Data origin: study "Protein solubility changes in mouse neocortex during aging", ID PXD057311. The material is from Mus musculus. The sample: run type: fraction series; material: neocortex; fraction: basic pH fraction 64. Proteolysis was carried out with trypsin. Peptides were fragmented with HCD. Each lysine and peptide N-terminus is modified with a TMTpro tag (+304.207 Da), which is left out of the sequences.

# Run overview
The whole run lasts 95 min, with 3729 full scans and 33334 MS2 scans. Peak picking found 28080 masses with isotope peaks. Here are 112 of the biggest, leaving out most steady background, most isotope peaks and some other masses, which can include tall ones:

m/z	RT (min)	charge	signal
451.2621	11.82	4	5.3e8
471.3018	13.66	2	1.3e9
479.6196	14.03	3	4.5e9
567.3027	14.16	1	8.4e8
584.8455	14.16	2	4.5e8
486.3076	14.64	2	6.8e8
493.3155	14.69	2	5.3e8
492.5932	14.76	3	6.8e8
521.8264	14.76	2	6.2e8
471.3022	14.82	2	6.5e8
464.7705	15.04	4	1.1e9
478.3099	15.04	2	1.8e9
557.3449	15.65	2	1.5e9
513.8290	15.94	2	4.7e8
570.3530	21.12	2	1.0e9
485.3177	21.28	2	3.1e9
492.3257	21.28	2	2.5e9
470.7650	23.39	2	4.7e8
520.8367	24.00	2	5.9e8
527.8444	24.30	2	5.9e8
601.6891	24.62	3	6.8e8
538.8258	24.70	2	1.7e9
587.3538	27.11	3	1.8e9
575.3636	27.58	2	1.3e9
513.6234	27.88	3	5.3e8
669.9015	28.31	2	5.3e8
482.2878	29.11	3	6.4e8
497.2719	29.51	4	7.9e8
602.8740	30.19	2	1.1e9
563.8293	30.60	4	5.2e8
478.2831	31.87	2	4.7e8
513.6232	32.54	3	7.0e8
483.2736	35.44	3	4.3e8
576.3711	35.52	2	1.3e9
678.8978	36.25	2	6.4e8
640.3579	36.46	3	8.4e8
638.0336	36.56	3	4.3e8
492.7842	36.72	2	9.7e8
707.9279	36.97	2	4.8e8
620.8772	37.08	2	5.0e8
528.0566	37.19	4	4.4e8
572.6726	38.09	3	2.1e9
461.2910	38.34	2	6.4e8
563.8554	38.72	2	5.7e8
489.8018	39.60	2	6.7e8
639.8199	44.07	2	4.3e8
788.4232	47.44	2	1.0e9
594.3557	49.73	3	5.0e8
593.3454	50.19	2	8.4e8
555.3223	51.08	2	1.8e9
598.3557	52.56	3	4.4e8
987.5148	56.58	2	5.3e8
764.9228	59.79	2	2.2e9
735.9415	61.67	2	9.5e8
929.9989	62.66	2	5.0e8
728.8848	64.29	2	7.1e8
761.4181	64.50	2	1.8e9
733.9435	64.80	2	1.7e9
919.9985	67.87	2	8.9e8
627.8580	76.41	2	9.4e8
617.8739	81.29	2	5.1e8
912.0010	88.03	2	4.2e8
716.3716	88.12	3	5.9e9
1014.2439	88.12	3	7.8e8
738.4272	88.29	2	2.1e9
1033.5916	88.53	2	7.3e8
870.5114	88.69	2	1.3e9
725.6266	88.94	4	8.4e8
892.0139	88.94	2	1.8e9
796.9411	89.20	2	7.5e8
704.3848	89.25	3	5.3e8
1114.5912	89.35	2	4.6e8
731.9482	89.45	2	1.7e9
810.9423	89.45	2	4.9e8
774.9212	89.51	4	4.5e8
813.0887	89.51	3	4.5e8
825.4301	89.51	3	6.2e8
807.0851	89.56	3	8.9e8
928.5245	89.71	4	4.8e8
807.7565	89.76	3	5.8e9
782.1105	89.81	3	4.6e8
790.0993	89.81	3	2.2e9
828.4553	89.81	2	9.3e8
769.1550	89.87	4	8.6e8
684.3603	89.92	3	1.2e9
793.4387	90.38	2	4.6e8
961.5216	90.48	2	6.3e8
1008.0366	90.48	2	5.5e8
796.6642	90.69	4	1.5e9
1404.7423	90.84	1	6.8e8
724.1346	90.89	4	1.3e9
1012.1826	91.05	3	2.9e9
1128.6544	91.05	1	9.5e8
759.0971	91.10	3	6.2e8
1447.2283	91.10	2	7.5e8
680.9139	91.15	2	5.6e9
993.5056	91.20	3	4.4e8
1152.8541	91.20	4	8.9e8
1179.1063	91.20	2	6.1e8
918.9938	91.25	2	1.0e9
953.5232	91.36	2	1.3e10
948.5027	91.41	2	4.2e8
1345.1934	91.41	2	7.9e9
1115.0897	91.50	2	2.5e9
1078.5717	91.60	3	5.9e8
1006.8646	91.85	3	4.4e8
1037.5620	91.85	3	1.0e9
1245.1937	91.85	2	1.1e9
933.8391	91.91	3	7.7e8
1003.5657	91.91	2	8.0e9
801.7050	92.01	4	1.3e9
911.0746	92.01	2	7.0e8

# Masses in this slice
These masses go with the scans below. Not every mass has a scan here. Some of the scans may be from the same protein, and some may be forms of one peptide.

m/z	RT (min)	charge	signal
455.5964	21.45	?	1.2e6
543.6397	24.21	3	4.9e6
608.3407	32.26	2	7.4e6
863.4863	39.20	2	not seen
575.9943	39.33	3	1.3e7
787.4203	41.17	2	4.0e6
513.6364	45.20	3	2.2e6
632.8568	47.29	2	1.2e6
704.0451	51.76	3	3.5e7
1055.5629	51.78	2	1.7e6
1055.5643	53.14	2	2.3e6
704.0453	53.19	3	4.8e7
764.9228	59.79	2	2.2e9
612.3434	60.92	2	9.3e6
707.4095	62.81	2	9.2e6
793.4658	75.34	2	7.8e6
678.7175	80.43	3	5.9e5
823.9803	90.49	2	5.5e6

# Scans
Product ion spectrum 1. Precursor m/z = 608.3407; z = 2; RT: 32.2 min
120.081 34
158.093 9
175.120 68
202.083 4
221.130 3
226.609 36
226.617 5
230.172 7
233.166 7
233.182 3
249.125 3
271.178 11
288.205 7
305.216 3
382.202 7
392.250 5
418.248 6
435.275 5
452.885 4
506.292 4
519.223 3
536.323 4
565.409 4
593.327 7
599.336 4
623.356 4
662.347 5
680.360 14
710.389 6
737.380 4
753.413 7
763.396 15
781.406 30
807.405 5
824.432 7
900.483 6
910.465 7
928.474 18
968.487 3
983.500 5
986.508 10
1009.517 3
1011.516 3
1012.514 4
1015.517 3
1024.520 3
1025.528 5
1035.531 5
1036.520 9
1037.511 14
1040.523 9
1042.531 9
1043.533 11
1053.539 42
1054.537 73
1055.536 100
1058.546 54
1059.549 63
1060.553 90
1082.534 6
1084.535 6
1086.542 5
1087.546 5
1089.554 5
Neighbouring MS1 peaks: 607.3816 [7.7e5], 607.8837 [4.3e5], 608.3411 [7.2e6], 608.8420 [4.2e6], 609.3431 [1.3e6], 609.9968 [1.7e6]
Candidate: SNSSTFIR
Confidence: secure, 99%
Fragment matches:
120.081 34 Imm-F
158.093 9 y1-NH3+
175.120 68 y1+
202.083 4 unassigned
221.130 3 unassigned
226.609 36 unassigned
226.617 5 unassigned
230.172 7 unassigned
233.166 7 unassigned
233.182 3 unassigned
249.125 3 unassigned
271.178 11 y2-NH3+
288.205 7 y2+
305.216 3 intact tag
382.202 7 unassigned
392.250 5 b1+
418.248 6 y3-NH3+
435.275 5 y3+
452.885 4 unassigned
506.292 4 b2+
519.223 3 unassigned
536.323 4 y4+
565.409 4 unassigned
593.327 7 b3+
599.336 4 precursor-H2O++
623.356 4 y5+
662.347 5 b4-H2O+
680.360 14 b4+
710.389 6 y6+
737.380 4 unassigned
753.413 7 a5+
763.396 15 b5-H2O+
781.406 30 b5+
807.405 5 y7-NH3+
824.432 7 y7+
900.483 6 a6+
910.465 7 b6-H2O+
928.474 18 b6+
968.487 3 unassigned
983.500 5 unassigned
986.508 10 unassigned
1009.517 3 unassigned
1011.516 3 unassigned
1012.514 4 unassigned
1015.517 3 unassigned
1024.520 3 unassigned
1025.528 5 unassigned
1035.531 5 unassigned
1036.520 9 unassigned
1037.511 14 unassigned
1040.523 9 unassigned
1042.531 9 unassigned
1043.533 11 unassigned
1053.539 42 unassigned
1054.537 73 unassigned
1055.536 100 unassigned
1058.546 54 unassigned
1059.549 63 unassigned
1060.553 90 unassigned
1082.534 6 unassigned
1084.535 6 unassigned
1086.542 5 unassigned
1087.546 5 unassigned
1089.554 5 unassigned

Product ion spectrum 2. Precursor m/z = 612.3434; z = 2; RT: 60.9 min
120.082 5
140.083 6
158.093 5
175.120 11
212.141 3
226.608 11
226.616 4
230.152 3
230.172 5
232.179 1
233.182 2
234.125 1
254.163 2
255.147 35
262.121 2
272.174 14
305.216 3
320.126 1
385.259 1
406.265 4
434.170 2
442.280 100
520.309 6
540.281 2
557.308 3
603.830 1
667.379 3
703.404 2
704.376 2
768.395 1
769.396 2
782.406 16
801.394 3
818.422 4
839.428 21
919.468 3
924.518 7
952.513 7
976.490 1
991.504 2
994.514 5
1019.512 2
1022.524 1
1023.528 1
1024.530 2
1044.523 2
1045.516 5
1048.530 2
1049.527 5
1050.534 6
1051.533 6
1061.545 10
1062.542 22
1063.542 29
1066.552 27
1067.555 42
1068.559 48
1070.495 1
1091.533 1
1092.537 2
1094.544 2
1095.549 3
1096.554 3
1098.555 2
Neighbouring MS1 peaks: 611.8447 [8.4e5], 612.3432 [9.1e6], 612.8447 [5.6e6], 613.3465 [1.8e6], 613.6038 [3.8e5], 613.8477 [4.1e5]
Candidate: TNFDGLPR
Confidence: secure, 99%
Fragment matches:
120.082 5 Imm-F
140.083 6 unassigned
158.093 5 y1-NH3+
175.120 11 y1+
212.141 3 unassigned
226.608 11 unassigned
226.616 4 unassigned
230.152 3 unassigned
230.172 5 unassigned
232.179 1 unassigned
233.182 2 unassigned
234.125 1 int NF-CO
254.163 2 y2-H2O+
255.147 35 y2-NH3+
262.121 2 int NF
272.174 14 y2+
305.216 3 intact tag
320.126 1 int FDG
385.259 1 y3+
406.265 4 b1+
434.170 2 int NFDG
442.280 100 y4+
520.309 6 b2+
540.281 2 y5-NH3+
557.308 3 y5+
603.830 1 precursor-NH3++
667.379 3 b3+
703.404 2 unassigned
704.376 2 y6+
768.395 1 unassigned
769.396 2 unassigned
782.406 16 b4+
801.394 3 y7-NH3+
818.422 4 y7+
839.428 21 b5+
919.468 3 unassigned
924.518 7 a6+
952.513 7 b6+
976.490 1 unassigned
991.504 2 unassigned
994.514 5 unassigned
1019.512 2 unassigned
1022.524 1 unassigned
1023.528 1 unassigned
1024.530 2 unassigned
1044.523 2 unassigned
1045.516 5 unassigned
1048.530 2 unassigned
1049.527 5 unassigned
1050.534 6 unassigned
1051.533 6 unassigned
1061.545 10 unassigned
1062.542 22 unassigned
1063.542 29 unassigned
1066.552 27 unassigned
1067.555 42 unassigned
1068.559 48 unassigned
1070.495 1 unassigned
1091.533 1 unassigned
1092.537 2 unassigned
1094.544 2 unassigned
1095.549 3 unassigned
1096.554 3 unassigned
1098.555 2 unassigned

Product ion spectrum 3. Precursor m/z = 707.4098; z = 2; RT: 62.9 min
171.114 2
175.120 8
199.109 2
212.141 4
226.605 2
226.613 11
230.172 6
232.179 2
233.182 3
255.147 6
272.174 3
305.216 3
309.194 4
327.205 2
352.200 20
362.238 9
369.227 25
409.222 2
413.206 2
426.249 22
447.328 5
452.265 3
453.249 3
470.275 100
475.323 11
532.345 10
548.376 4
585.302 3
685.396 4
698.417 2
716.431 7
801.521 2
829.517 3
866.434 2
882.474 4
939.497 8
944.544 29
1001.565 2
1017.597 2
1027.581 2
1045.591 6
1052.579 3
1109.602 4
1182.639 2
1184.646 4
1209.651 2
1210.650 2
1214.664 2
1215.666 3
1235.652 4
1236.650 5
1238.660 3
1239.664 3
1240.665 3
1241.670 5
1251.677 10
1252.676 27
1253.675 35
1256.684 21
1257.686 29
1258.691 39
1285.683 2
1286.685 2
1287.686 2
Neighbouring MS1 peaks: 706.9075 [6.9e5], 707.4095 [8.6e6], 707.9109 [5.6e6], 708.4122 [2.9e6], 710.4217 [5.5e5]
Candidate: GLGPSIDTPPR
Confidence: secure, 99%
Fragment matches:
171.114 2 int LG
175.120 8 y1+
199.109 2 int TP
212.141 4 unassigned
226.605 2 unassigned
226.613 11 unassigned
230.172 6 unassigned
232.179 2 unassigned
233.182 3 unassigned
255.147 6 y2-NH3+
272.174 3 y2+
305.216 3 intact tag
309.194 4 unassigned
327.205 2 unassigned
352.200 20 y3-NH3+
362.238 9 b1+
369.227 25 y3+
409.222 2 unassigned
413.206 2 int PSID
426.249 22 unassigned
447.328 5 a2+
452.265 3 y4-H2O+
453.249 3 y4-NH3+
470.275 100 y4+
475.323 11 b2+
532.345 10 b3+
548.376 4 unassigned
585.302 3 y5+
685.396 4 unassigned
698.417 2 b5-H2O+
716.431 7 b5+
801.521 2 a6+
829.517 3 b6+
866.434 2 unassigned
882.474 4 y8+
939.497 8 y9+
944.544 29 b7+
1001.565 2 unassigned
1017.597 2 a8+
1027.581 2 b8-H2O+
1045.591 6 b8+
1052.579 3 y10+
1109.602 4 unassigned
1182.639 2 unassigned
1184.646 4 unassigned
1209.651 2 unassigned
1210.650 2 unassigned
1214.664 2 unassigned
1215.666 3 unassigned
1235.652 4 unassigned
1236.650 5 unassigned
1238.660 3 unassigned
1239.664 3 unassigned
1240.665 3 unassigned
1241.670 5 unassigned
1251.677 10 unassigned
1252.676 27 unassigned
1253.675 35 unassigned
1256.684 21 unassigned
1257.686 29 unassigned
1258.691 39 unassigned
1285.683 2 unassigned
1286.685 2 unassigned
1287.686 2 unassigned

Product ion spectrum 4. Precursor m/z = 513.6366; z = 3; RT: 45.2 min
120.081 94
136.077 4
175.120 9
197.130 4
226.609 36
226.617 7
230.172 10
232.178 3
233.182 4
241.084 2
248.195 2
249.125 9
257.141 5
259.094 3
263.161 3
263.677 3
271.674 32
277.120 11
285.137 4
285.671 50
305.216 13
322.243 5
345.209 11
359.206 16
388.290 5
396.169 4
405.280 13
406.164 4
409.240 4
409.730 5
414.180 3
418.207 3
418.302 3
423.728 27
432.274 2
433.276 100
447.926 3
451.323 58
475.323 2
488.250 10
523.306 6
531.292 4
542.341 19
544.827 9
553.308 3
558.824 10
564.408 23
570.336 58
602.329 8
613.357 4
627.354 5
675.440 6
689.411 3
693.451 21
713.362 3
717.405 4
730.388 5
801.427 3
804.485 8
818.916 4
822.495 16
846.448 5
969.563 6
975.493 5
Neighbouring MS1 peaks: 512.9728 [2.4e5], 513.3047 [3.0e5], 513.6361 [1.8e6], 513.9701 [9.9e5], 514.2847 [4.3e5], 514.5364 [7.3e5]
Candidate: QHFEEIK
Confidence: secure, 99%
Fragment matches:
120.081 94 Imm-F
136.077 4 unassigned
175.120 9 unassigned
197.130 4 unassigned
226.609 36 unassigned
226.617 7 unassigned
230.172 10 unassigned
232.178 3 unassigned
233.182 4 unassigned
241.084 2 int EE-H2O
248.195 2 unassigned
249.125 9 int FE-CO
257.141 5 int HF-CO
259.094 3 int EE
263.161 3 unassigned
263.677 3 unassigned
271.674 32 unassigned
277.120 11 int FE
285.137 4 int HF
285.671 50 b2++
305.216 13 intact tag
322.243 5 unassigned
345.209 11 unassigned
359.206 16 b3++
388.290 5 unassigned
396.169 4 int HFE-H2O
405.280 13 a1+
406.164 4 int FEE
409.240 4 unassigned
409.730 5 unassigned
414.180 3 int HFE
418.207 3 unassigned
418.302 3 unassigned
423.728 27 b4++
432.274 2 unassigned
433.276 100 b1+
447.926 3 unassigned
451.323 58 y1+
475.323 2 unassigned
488.250 10 b5++
523.306 6 unassigned
531.292 4 unassigned
542.341 19 a2+
544.827 9 unassigned
553.308 3 b2-NH3+
558.824 10 unassigned
564.408 23 y2+
570.336 58 b2+
602.329 8 unassigned
613.357 4 unassigned
627.354 5 unassigned
675.440 6 y3-H2O+
689.411 3 a3+
693.451 21 y3+
713.362 3 unassigned
717.405 4 b3+
730.388 5 unassigned
801.427 3 unassigned
804.485 8 y4-H2O+
818.916 4 unassigned
822.495 16 y4+
846.448 5 b4+
969.563 6 y5+
975.493 5 b5+

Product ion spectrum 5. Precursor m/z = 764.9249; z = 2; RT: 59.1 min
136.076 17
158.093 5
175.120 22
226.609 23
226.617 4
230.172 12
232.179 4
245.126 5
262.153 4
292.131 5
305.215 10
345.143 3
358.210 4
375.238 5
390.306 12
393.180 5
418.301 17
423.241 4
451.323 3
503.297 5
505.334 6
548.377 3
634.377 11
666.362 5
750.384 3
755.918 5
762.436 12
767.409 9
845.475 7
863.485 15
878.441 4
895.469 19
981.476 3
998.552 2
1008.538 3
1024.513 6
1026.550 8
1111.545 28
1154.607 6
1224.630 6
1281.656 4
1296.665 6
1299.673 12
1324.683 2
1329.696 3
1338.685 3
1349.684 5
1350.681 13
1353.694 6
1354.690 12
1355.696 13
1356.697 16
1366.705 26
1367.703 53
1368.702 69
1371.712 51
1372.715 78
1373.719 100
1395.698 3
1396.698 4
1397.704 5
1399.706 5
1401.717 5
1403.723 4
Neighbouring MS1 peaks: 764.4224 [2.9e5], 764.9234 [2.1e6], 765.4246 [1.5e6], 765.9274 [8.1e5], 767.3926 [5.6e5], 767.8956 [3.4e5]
Candidate: ISEQTYQLSR
Confidence: secure, 99%
Fragment matches:
136.076 17 Imm-Y
158.093 5 y1-NH3+
175.120 22 y1+
226.609 23 unassigned
226.617 4 unassigned
230.172 12 unassigned
232.179 4 unassigned
245.126 5 y2-NH3+
262.153 4 y2+
292.131 5 unassigned
305.215 10 intact tag
345.143 3 int SEQ
358.210 4 y3-NH3+
375.238 5 y3+
390.306 12 a1+
393.180 5 int QTY
418.301 17 b1+
423.241 4 unassigned
451.323 3 unassigned
503.297 5 y4+
505.334 6 b2+
548.377 3 unassigned
634.377 11 b3+
666.362 5 y5+
750.384 3 y6-NH3+
755.918 5 precursor-H2O++
762.436 12 b4+
767.409 9 y6+
845.475 7 b5-H2O+
863.485 15 b5+
878.441 4 y7-NH3+
895.469 19 y7+
981.476 3 unassigned
998.552 2 a6+
1008.538 3 b6-H2O+
1024.513 6 y8+
1026.550 8 b6+
1111.545 28 y9+
1154.607 6 b7+
1224.630 6 unassigned
1281.656 4 unassigned
1296.665 6 unassigned
1299.673 12 unassigned
1324.683 2 unassigned
1329.696 3 unassigned
1338.685 3 unassigned
1349.684 5 unassigned
1350.681 13 unassigned
1353.694 6 unassigned
1354.690 12 unassigned
1355.696 13 unassigned
1356.697 16 unassigned
1366.705 26 unassigned
1367.703 53 unassigned
1368.702 69 unassigned
1371.712 51 unassigned
1372.715 78 unassigned
1373.719 100 unassigned
1395.698 3 unassigned
1396.698 4 unassigned
1397.704 5 unassigned
1399.706 5 unassigned
1401.717 5 unassigned
1403.723 4 unassigned

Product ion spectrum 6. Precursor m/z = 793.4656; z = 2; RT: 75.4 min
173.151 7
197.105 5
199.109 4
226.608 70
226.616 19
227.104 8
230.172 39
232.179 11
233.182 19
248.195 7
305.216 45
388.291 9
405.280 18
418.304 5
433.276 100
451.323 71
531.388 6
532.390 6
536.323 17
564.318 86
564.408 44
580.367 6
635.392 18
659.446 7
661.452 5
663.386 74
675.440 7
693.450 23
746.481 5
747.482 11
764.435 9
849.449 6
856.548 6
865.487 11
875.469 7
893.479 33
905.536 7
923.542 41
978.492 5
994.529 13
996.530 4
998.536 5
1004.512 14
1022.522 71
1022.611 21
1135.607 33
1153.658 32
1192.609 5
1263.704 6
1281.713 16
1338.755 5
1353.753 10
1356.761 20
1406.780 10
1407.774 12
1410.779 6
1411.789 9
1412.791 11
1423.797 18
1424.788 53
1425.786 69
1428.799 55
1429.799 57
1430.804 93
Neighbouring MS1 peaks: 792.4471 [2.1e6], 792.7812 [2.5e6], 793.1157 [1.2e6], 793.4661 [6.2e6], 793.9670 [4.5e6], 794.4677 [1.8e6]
Candidate: QMVETELK
Confidence: secure, 99%
Fragment matches:
173.151 7 unassigned
197.105 5 unassigned
199.109 4 unassigned
226.608 70 unassigned
226.616 19 unassigned
227.104 8 unassigned
230.172 39 unassigned
232.179 11 unassigned
233.182 19 unassigned
248.195 7 unassigned
305.216 45 intact tag
388.291 9 unassigned
405.280 18 a1+
418.304 5 unassigned
433.276 100 b1+
451.323 71 y1+
531.388 6 unassigned
532.390 6 unassigned
536.323 17 a2+
564.318 86 b2+
564.408 44 y2+
580.367 6 unassigned
635.392 18 a3+
659.446 7 unassigned
661.452 5 unassigned
663.386 74 b3+
675.440 7 y3-H2O+
693.450 23 y3+
746.481 5 unassigned
747.482 11 unassigned
764.435 9 unassigned
849.449 6 unassigned
856.548 6 unassigned
865.487 11 a5+
875.469 7 b5-H2O+
893.479 33 b5+
905.536 7 y5-H2O+
923.542 41 y5+
978.492 5 unassigned
994.529 13 a6+
996.530 4 unassigned
998.536 5 unassigned
1004.512 14 b6-H2O+
1022.522 71 b6+
1022.611 21 y6+
1135.607 33 b7+
1153.658 32 y7+
1192.609 5 unassigned
1263.704 6 unassigned
1281.713 16 unassigned
1338.755 5 unassigned
1353.753 10 unassigned
1356.761 20 unassigned
1406.780 10 unassigned
1407.774 12 unassigned
1410.779 6 unassigned
1411.789 9 unassigned
1412.791 11 unassigned
1423.797 18 unassigned
1424.788 53 unassigned
1425.786 69 unassigned
1428.799 55 unassigned
1429.799 57 unassigned
1430.804 93 unassigned

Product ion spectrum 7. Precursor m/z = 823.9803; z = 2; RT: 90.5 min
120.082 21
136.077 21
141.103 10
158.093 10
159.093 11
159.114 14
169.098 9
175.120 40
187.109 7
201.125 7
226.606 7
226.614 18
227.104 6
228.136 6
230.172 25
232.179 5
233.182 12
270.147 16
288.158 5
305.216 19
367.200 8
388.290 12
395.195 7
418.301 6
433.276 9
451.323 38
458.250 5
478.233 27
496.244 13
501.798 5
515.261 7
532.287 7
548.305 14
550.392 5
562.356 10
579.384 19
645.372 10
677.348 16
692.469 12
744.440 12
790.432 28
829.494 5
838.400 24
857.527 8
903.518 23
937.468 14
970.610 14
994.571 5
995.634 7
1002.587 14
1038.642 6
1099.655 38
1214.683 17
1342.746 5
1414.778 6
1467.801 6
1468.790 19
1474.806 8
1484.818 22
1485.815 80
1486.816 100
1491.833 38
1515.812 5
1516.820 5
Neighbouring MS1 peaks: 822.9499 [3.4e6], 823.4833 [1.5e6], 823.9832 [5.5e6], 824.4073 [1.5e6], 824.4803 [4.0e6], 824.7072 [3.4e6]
Candidate: QDELIVLNVSGR
Confidence: secure, 99%
Fragment matches:
120.082 21 unassigned
136.077 21 unassigned
141.103 10 unassigned
158.093 10 y1-NH3+
159.093 11 unassigned
159.114 14 unassigned
169.098 9 unassigned
175.120 40 y1+
187.109 7 unassigned
201.125 7 unassigned
226.606 7 unassigned
226.614 18 unassigned
227.104 6 unassigned
228.136 6 unassigned
230.172 25 unassigned
232.179 5 unassigned
233.182 12 unassigned
270.147 16 unassigned
288.158 5 unassigned
305.216 19 intact tag
367.200 8 unassigned
388.290 12 unassigned
395.195 7 unassigned
418.301 6 unassigned
433.276 9 b1+
451.323 38 unassigned
458.250 5 unassigned
478.233 27 unassigned
496.244 13 unassigned
501.798 5 unassigned
515.261 7 y5-NH3+
532.287 7 y5+
548.305 14 b2+
550.392 5 unassigned
562.356 10 unassigned
579.384 19 unassigned
645.372 10 y6+
677.348 16 b3+
692.469 12 unassigned
744.440 12 y7+
790.432 28 b4+
829.494 5 unassigned
838.400 24 unassigned
857.527 8 y8+
903.518 23 b5+
937.468 14 unassigned
970.610 14 y9+
994.571 5 unassigned
995.634 7 unassigned
1002.587 14 b6+
1038.642 6 unassigned
1099.655 38 y10+
1214.683 17 y11+
1342.746 5 unassigned
1414.778 6 unassigned
1467.801 6 unassigned
1468.790 19 unassigned
1474.806 8 unassigned
1484.818 22 unassigned
1485.815 80 unassigned
1486.816 100 unassigned
1491.833 38 unassigned
1515.812 5 unassigned
1516.820 5 unassigned

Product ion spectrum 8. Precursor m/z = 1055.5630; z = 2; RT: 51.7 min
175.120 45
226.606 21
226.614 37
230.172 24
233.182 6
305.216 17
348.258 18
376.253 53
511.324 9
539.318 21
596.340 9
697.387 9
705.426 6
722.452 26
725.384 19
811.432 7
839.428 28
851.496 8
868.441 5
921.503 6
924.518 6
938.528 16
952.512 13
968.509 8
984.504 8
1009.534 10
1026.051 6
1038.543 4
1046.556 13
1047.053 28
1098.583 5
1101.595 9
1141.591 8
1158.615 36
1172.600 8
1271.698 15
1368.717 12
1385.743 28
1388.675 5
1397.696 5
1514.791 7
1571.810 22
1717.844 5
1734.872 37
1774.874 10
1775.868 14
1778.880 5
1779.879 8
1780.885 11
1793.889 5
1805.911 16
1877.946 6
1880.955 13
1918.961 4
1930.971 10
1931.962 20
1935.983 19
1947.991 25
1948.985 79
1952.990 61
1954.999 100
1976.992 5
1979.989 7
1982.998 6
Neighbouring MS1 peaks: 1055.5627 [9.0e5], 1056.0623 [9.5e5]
Candidate: AYGENIGYSEKDR
Confidence: secure, 99%
Fragment matches:
175.120 45 y1+
226.606 21 unassigned
226.614 37 unassigned
230.172 24 unassigned
233.182 6 unassigned
305.216 17 intact tag
348.258 18 a1+
376.253 53 b1+
511.324 9 a2+
539.318 21 b2+
596.340 9 b3+
697.387 9 a4+
705.426 6 y3-NH3+
722.452 26 y3+
725.384 19 b4+
811.432 7 a5+
839.428 28 b5+
851.496 8 y4+
868.441 5 unassigned
921.503 6 y5-NH3+
924.518 6 a6+
938.528 16 y5+
952.512 13 b6+
968.509 8 b12++
984.504 8 unassigned
1009.534 10 b7+
1026.051 6 unassigned
1038.543 4 unassigned
1046.556 13 precursor-H2O++
1047.053 28 precursor-NH3++
1098.583 5 unassigned
1101.595 9 y6+
1141.591 8 y7-NH3+
1158.615 36 y7+
1172.600 8 b8+
1271.698 15 y8+
1368.717 12 y9-NH3+
1385.743 28 y9+
1388.675 5 b10+
1397.696 5 unassigned
1514.791 7 y10+
1571.810 22 y11+
1717.844 5 y12-NH3+
1734.872 37 y12+
1774.874 10 unassigned
1775.868 14 unassigned
1778.880 5 unassigned
1779.879 8 unassigned
1780.885 11 unassigned
1793.889 5 unassigned
1805.911 16 unassigned
1877.946 6 unassigned
1880.955 13 unassigned
1918.961 4 unassigned
1930.971 10 unassigned
1931.962 20 unassigned
1935.983 19 unassigned
1947.991 25 unassigned
1948.985 79 unassigned
1952.990 61 unassigned
1954.999 100 unassigned
1976.992 5 unassigned
1979.989 7 unassigned
1982.998 6 unassigned

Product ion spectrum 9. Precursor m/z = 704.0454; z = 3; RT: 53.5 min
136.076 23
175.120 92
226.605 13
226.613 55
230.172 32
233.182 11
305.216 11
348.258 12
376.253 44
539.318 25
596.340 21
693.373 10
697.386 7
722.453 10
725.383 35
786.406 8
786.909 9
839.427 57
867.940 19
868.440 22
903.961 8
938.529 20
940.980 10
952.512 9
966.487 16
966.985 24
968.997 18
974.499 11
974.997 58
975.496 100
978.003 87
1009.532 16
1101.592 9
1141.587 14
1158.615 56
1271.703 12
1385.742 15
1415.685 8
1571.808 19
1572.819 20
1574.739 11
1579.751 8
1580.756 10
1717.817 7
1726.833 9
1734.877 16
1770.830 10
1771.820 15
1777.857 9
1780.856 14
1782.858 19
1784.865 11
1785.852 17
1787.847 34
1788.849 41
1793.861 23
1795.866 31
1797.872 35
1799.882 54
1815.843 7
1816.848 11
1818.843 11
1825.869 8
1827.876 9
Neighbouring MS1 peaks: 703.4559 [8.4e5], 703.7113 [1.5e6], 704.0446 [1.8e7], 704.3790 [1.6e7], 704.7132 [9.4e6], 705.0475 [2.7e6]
Same neutral mass as scan 8, in a different charge state, but 2 min later. Shared peaks include that scan's y3+, y5+, y6+, y7+, y8+, y9+, y11+ and y12+.
Candidate: AYGENIGYSEKDR
Confidence: secure, 99%
Fragment matches:
136.076 23 Imm-Y
175.120 92 y1+
226.605 13 unassigned
226.613 55 unassigned
230.172 32 unassigned
233.182 11 unassigned
305.216 11 intact tag
348.258 12 a1+
376.253 44 b1+
539.318 25 b2+
596.340 21 b3+
693.373 10 y9++
697.386 7 a4+
722.453 10 y3+
725.383 35 b4+
786.406 8 y11++
786.909 9 y11++ isotope
839.427 57 b5+
867.940 19 y12++
868.440 22 y12++ isotope
903.961 8 unassigned
938.529 20 y5+
940.980 10 unassigned
952.512 9 b6+
966.487 16 unassigned
966.985 24 unassigned
968.997 18 unassigned
974.499 11 unassigned
974.997 58 unassigned
975.496 100 unassigned
978.003 87 unassigned
1009.532 16 b7+
1101.592 9 y6+
1141.587 14 y7-NH3+
1158.615 56 y7+
1271.703 12 y8+
1385.742 15 y9+
1415.685 8 unassigned
1571.808 19 y11+
1572.819 20 y11+ isotope
1574.739 11 unassigned
1579.751 8 unassigned
1580.756 10 unassigned
1717.817 7 unassigned
1726.833 9 unassigned
1734.877 16 y12+
1770.830 10 unassigned
1771.820 15 unassigned
1777.857 9 unassigned
1780.856 14 unassigned
1782.858 19 unassigned
1784.865 11 unassigned
1785.852 17 unassigned
1787.847 34 unassigned
1788.849 41 unassigned
1793.861 23 unassigned
1795.866 31 unassigned
1797.872 35 unassigned
1799.882 54 unassigned
1815.843 7 unassigned
1816.848 11 unassigned
1818.843 11 unassigned
1825.869 8 unassigned
1827.876 9 unassigned

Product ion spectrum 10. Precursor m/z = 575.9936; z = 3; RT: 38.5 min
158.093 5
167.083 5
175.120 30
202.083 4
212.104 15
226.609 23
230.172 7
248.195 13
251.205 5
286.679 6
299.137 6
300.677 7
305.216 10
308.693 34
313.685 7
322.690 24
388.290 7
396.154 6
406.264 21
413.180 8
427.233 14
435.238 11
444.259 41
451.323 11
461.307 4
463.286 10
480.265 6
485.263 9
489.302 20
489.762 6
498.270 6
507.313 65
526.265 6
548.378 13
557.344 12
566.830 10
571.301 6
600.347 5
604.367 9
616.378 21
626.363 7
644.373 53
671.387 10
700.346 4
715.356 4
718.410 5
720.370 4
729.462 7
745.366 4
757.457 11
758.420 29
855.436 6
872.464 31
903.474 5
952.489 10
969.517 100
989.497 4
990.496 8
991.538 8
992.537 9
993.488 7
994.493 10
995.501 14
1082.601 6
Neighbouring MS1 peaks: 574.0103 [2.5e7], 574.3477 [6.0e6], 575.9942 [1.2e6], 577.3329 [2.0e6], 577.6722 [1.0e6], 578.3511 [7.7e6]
Candidate: TTHLPNSNLPATR
Confidence: secure, 99%
Fragment matches:
158.093 5 y1-NH3+
167.083 5 unassigned
175.120 30 y1+
202.083 4 int NS
212.104 15 int PN
226.609 23 unassigned
230.172 7 unassigned
248.195 13 unassigned
251.205 5 unassigned
286.679 6 unassigned
299.137 6 int PNS
300.677 7 unassigned
305.216 10 intact tag
308.693 34 unassigned
313.685 7 b3-H2O++
322.690 24 b3++
388.290 7 unassigned
396.154 6 unassigned
406.264 21 b1+
413.180 8 int PNSN
427.233 14 y4-NH3+
435.238 11 unassigned
444.259 41 y4+
451.323 11 unassigned
461.307 4 unassigned
463.286 10 unassigned
480.265 6 unassigned
485.263 9 y9++
489.302 20 b2-H2O+
489.762 6 unassigned
498.270 6 unassigned
507.313 65 b2+
526.265 6 int PNSNL
548.378 13 unassigned
557.344 12 y5+
566.830 10 unassigned
571.301 6 unassigned
600.347 5 unassigned
604.367 9 unassigned
616.378 21 a3+
626.363 7 b3-H2O+
644.373 53 b3+
671.387 10 y6+
700.346 4 unassigned
715.356 4 unassigned
718.410 5 unassigned
720.370 4 unassigned
729.462 7 a4+
745.366 4 unassigned
757.457 11 b4+
758.420 29 y7+
855.436 6 y8-NH3+
872.464 31 y8+
903.474 5 unassigned
952.489 10 y9-NH3+
969.517 100 y9+
989.497 4 unassigned
990.496 8 unassigned
991.538 8 unassigned
992.537 9 unassigned
993.488 7 unassigned
994.493 10 unassigned
995.501 14 unassigned
1082.601 6 y10+

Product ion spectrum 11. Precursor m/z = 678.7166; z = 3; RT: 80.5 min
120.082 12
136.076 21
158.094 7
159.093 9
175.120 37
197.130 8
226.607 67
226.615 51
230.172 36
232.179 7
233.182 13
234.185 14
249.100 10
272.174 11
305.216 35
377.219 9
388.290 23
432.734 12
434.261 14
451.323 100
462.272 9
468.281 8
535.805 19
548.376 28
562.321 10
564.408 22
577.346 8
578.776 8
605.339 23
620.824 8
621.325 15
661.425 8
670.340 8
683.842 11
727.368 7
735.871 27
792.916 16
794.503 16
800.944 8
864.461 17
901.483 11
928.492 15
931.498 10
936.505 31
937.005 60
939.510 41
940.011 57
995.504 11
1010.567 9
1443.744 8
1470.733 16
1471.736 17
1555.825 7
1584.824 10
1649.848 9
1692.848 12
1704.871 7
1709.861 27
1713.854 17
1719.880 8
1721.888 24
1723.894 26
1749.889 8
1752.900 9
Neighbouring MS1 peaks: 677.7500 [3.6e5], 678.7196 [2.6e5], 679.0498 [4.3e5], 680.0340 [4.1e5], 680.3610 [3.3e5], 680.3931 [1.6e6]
Against scan 6, the neutral mass is about 448.21 Da heavier. The peaks in common include scan 6's y1+ and y2+. Shifted by that mass: that scan's b6+ to 1470.733 (b9+ here).
Candidate: EYRQMVETELK
Confidence: secure, 99%
Fragment matches:
120.082 12 unassigned
136.076 21 Imm-Y
158.094 7 unassigned
159.093 9 unassigned
175.120 37 unassigned
197.130 8 unassigned
226.607 67 unassigned
226.615 51 unassigned
230.172 36 unassigned
232.179 7 unassigned
233.182 13 unassigned
234.185 14 unassigned
249.100 10 unassigned
272.174 11 unassigned
305.216 35 intact tag
377.219 9 b3++
388.290 23 unassigned
432.734 12 b4-NH3++
434.261 14 b1+
451.323 100 y1+
462.272 9 y5++
468.281 8 unassigned
535.805 19 unassigned
548.376 28 unassigned
562.321 10 unassigned
564.408 22 y2+
577.346 8 unassigned
578.776 8 unassigned
605.339 23 unassigned
620.824 8 b7++
621.325 15 unassigned
661.425 8 unassigned
670.340 8 unassigned
683.842 11 unassigned
727.368 7 unassigned
735.871 27 b9++
792.916 16 unassigned
794.503 16 y4+
800.944 8 y10++
864.461 17 b4-NH3+
901.483 11 unassigned
928.492 15 unassigned
931.498 10 unassigned
936.505 31 unassigned
937.005 60 unassigned
939.510 41 unassigned
940.011 57 unassigned
995.504 11 b5-NH3+
1010.567 9 unassigned
1443.744 8 unassigned
1470.733 16 b9+
1471.736 17 b9+ isotope
1555.825 7 unassigned
1584.824 10 unassigned
1649.848 9 unassigned
1692.848 12 unassigned
1704.871 7 unassigned
1709.861 27 unassigned
1713.854 17 unassigned
1719.880 8 unassigned
1721.888 24 unassigned
1723.894 26 unassigned
1749.889 8 unassigned
1752.900 9 unassigned

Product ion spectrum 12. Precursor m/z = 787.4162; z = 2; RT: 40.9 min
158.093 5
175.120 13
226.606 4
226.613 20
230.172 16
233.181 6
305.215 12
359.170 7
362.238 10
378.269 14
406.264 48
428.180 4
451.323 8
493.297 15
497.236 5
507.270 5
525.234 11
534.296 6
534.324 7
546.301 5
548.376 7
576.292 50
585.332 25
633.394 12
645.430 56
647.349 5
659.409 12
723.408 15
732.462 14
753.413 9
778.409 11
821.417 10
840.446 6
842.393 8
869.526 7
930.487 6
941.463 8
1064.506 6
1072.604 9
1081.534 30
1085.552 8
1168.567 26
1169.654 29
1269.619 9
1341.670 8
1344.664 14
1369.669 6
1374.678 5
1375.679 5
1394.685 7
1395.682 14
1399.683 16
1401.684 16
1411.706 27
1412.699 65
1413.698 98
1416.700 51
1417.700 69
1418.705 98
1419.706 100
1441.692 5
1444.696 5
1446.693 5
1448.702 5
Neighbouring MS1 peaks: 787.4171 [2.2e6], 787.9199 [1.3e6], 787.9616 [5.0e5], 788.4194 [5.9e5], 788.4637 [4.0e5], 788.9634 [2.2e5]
Candidate: TSPYSSTGLGGSR
Confidence: secure, 99%
Fragment matches:
158.093 5 y1-NH3+
175.120 13 y1+
226.606 4 unassigned
226.613 20 unassigned
230.172 16 unassigned
233.181 6 unassigned
305.215 12 intact tag
359.170 7 y4-NH3+
362.238 10 unassigned
378.269 14 a1+
406.264 48 b1+
428.180 4 unassigned
451.323 8 unassigned
493.297 15 b2+
497.236 5 unassigned
507.270 5 unassigned
525.234 11 unassigned
534.296 6 unassigned
534.324 7 unassigned
546.301 5 y6+
548.376 7 unassigned
576.292 50 unassigned
585.332 25 unassigned
633.394 12 unassigned
645.430 56 unassigned
647.349 5 y7+
659.409 12 unassigned
723.408 15 unassigned
732.462 14 unassigned
753.413 9 b4+
778.409 11 precursor-H2O++
821.417 10 y9+
840.446 6 b5+
842.393 8 unassigned
869.526 7 unassigned
930.487 6 unassigned
941.463 8 unassigned
1064.506 6 y11-NH3+
1072.604 9 unassigned
1081.534 30 y11+
1085.552 8 b8+
1168.567 26 y12+
1169.654 29 unassigned
1269.619 9 unassigned
1341.670 8 unassigned
1344.664 14 unassigned
1369.669 6 unassigned
1374.678 5 unassigned
1375.679 5 unassigned
1394.685 7 unassigned
1395.682 14 unassigned
1399.683 16 unassigned
1401.684 16 unassigned
1411.706 27 unassigned
1412.699 65 unassigned
1413.698 98 unassigned
1416.700 51 unassigned
1417.700 69 unassigned
1418.705 98 unassigned
1419.706 100 unassigned
1441.692 5 unassigned
1444.696 5 unassigned
1446.693 5 unassigned
1448.702 5 unassigned
Likely interfering peptide: TPPGSGEPPK, charge 2, m/z 787.96; its peaks: y1+ 451.323, y2+ 548.376, y3+ 645.430, b7+ 930.487, y8+ 1072.604, y9+ 1169.654

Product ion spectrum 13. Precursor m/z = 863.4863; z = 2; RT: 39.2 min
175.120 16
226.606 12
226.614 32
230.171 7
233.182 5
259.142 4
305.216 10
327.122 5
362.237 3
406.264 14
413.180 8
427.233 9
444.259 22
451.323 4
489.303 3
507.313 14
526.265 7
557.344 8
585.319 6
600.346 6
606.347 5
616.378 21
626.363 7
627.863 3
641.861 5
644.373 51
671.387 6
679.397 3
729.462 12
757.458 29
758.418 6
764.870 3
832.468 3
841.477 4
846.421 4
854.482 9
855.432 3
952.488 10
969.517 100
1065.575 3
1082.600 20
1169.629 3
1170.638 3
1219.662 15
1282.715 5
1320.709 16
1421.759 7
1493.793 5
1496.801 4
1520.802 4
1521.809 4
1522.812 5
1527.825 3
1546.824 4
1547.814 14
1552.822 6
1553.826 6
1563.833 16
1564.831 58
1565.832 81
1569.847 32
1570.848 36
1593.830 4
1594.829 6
Same neutral mass as scan 10, at another charge. The peaks in common include that scan's b4+, y1+, y4+, y5+, y6+, y7+, y9+ and y10+.
Candidate: TTHLPNSNLPATR
Confidence: secure, 99%
Fragment matches:
175.120 16 y1+
226.606 12 unassigned
226.614 32 unassigned
230.171 7 unassigned
233.182 5 unassigned
259.142 4 y2-NH3+
305.216 10 intact tag
327.122 5 unassigned
362.237 3 unassigned
406.264 14 b1+
413.180 8 int PNSN
427.233 9 y4-NH3+
444.259 22 y4+
451.323 4 unassigned
489.303 3 b2-H2O+
507.313 14 b2+
526.265 7 int PNSNL
557.344 8 y5+
585.319 6 b8++
600.346 6 unassigned
606.347 5 unassigned
616.378 21 a3+
626.363 7 b3-H2O+
627.863 3 unassigned
641.861 5 b9++
644.373 51 b3+
671.387 6 y6+
679.397 3 unassigned
729.462 12 a4+
757.458 29 b4+
758.418 6 y7+
764.870 3 unassigned
832.468 3 unassigned
841.477 4 unassigned
846.421 4 unassigned
854.482 9 precursor-H2O++
855.432 3 y8-NH3+
952.488 10 y9-NH3+
969.517 100 y9+
1065.575 3 y10-NH3+
1082.600 20 y10+
1169.629 3 b8+
1170.638 3 b8+ isotope
1219.662 15 y11+
1282.715 5 b9+
1320.709 16 y12+
1421.759 7 unassigned
1493.793 5 unassigned
1496.801 4 unassigned
1520.802 4 unassigned
1521.809 4 unassigned
1522.812 5 unassigned
1527.825 3 unassigned
1546.824 4 unassigned
1547.814 14 unassigned
1552.822 6 unassigned
1553.826 6 unassigned
1563.833 16 unassigned
1564.831 58 unassigned
1565.832 81 unassigned
1569.847 32 unassigned
1570.848 36 unassigned
1593.830 4 unassigned
1594.829 6 unassigned

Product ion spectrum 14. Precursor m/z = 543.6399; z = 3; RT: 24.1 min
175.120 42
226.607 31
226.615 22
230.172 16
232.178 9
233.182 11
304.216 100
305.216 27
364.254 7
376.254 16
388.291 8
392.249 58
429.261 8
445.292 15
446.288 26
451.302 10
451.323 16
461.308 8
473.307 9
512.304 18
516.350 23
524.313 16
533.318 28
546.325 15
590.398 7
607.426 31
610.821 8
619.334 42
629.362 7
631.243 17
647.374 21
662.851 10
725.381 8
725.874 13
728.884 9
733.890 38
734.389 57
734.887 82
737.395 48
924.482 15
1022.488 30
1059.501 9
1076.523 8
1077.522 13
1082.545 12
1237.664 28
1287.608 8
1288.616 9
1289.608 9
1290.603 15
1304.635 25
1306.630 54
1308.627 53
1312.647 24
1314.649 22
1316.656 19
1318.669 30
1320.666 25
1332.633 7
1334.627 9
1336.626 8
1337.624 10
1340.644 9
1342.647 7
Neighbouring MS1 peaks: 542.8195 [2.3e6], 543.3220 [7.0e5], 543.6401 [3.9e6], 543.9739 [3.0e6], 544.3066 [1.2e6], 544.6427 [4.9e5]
Candidate: SPGTMEDKR
Confidence: secure, 99%
Fragment matches:
175.120 42 y1+
226.607 31 unassigned
226.615 22 unassigned
230.172 16 unassigned
232.178 9 unassigned
233.182 11 unassigned
304.216 100 y2++
305.216 27 intact tag
364.254 7 a1+
376.254 16 unassigned
388.291 8 unassigned
392.249 58 b1+
429.261 8 unassigned
445.292 15 unassigned
446.288 26 unassigned
451.302 10 unassigned
451.323 16 unassigned
461.308 8 a2+
473.307 9 unassigned
512.304 18 unassigned
516.350 23 unassigned
524.313 16 unassigned
533.318 28 unassigned
546.325 15 b3+
590.398 7 y2-NH3+
607.426 31 y2+
610.821 8 y8-NH3++
619.334 42 y8++
629.362 7 b4-H2O+
631.243 17 int PGTMED
647.374 21 b4+
662.851 10 unassigned
725.381 8 unassigned
725.874 13 unassigned
728.884 9 unassigned
733.890 38 unassigned
734.389 57 unassigned
734.887 82 unassigned
737.395 48 unassigned
924.482 15 unassigned
1022.488 30 b7+
1059.501 9 unassigned
1076.523 8 unassigned
1077.522 13 unassigned
1082.545 12 unassigned
1237.664 28 y8+
1287.608 8 unassigned
1288.616 9 unassigned
1289.608 9 unassigned
1290.603 15 unassigned
1304.635 25 unassigned
1306.630 54 unassigned
1308.627 53 unassigned
1312.647 24 unassigned
1314.649 22 unassigned
1316.656 19 unassigned
1318.669 30 unassigned
1320.666 25 unassigned
1332.633 7 unassigned
1334.627 9 unassigned
1336.626 8 unassigned
1337.624 10 unassigned
1340.644 9 unassigned
1342.647 7 unassigned

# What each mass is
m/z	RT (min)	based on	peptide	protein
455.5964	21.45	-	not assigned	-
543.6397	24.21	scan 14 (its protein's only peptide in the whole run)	SPGTMEDKR	Slc25a44 (rests on one peptide)
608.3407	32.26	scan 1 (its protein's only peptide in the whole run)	SNSSTFIR	Akap8 (rests on one peptide)
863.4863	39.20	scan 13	TTHLPNSNLPATR	Kcnd3
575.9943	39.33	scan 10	TTHLPNSNLPATR	Kcnd3
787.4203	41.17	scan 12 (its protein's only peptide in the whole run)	TSPYSSTGLGGSR	Phactr2 (rests on one peptide)
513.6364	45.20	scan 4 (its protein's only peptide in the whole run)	QHFEEIK	Ahsa2 (rests on one peptide)
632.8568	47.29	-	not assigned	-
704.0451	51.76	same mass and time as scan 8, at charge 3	AYGENIGYSEKDR	Atp1b1
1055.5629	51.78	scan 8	AYGENIGYSEKDR	Atp1b1
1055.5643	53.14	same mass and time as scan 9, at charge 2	AYGENIGYSEKDR	Atp1b1
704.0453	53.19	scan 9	AYGENIGYSEKDR	Atp1b1
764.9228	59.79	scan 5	ISEQTYQLSR	Stxbp1
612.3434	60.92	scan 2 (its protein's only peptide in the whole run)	TNFDGLPR	Fsd1l (rests on one peptide)
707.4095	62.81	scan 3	GLGPSIDTPPR	Srgap3
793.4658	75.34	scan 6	QMVETELK	Ywhae
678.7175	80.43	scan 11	EYRQMVETELK	Ywhae
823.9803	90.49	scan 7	QDELIVLNVSGR	Kcnd3

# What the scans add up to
- Scans 6 and 11: 2 peptides of 14-3-3 protein epsilon (Ywhae, P62259). These scans cover residues 84-94 of its 255 residues.
- Scans 7, 10 and 13: 2 peptides of A-type voltage-gated potassium channel KCND3 (Kcnd3, Q9Z0V1). These scans cover residues 38-49 and 554-566 of its 655 residues.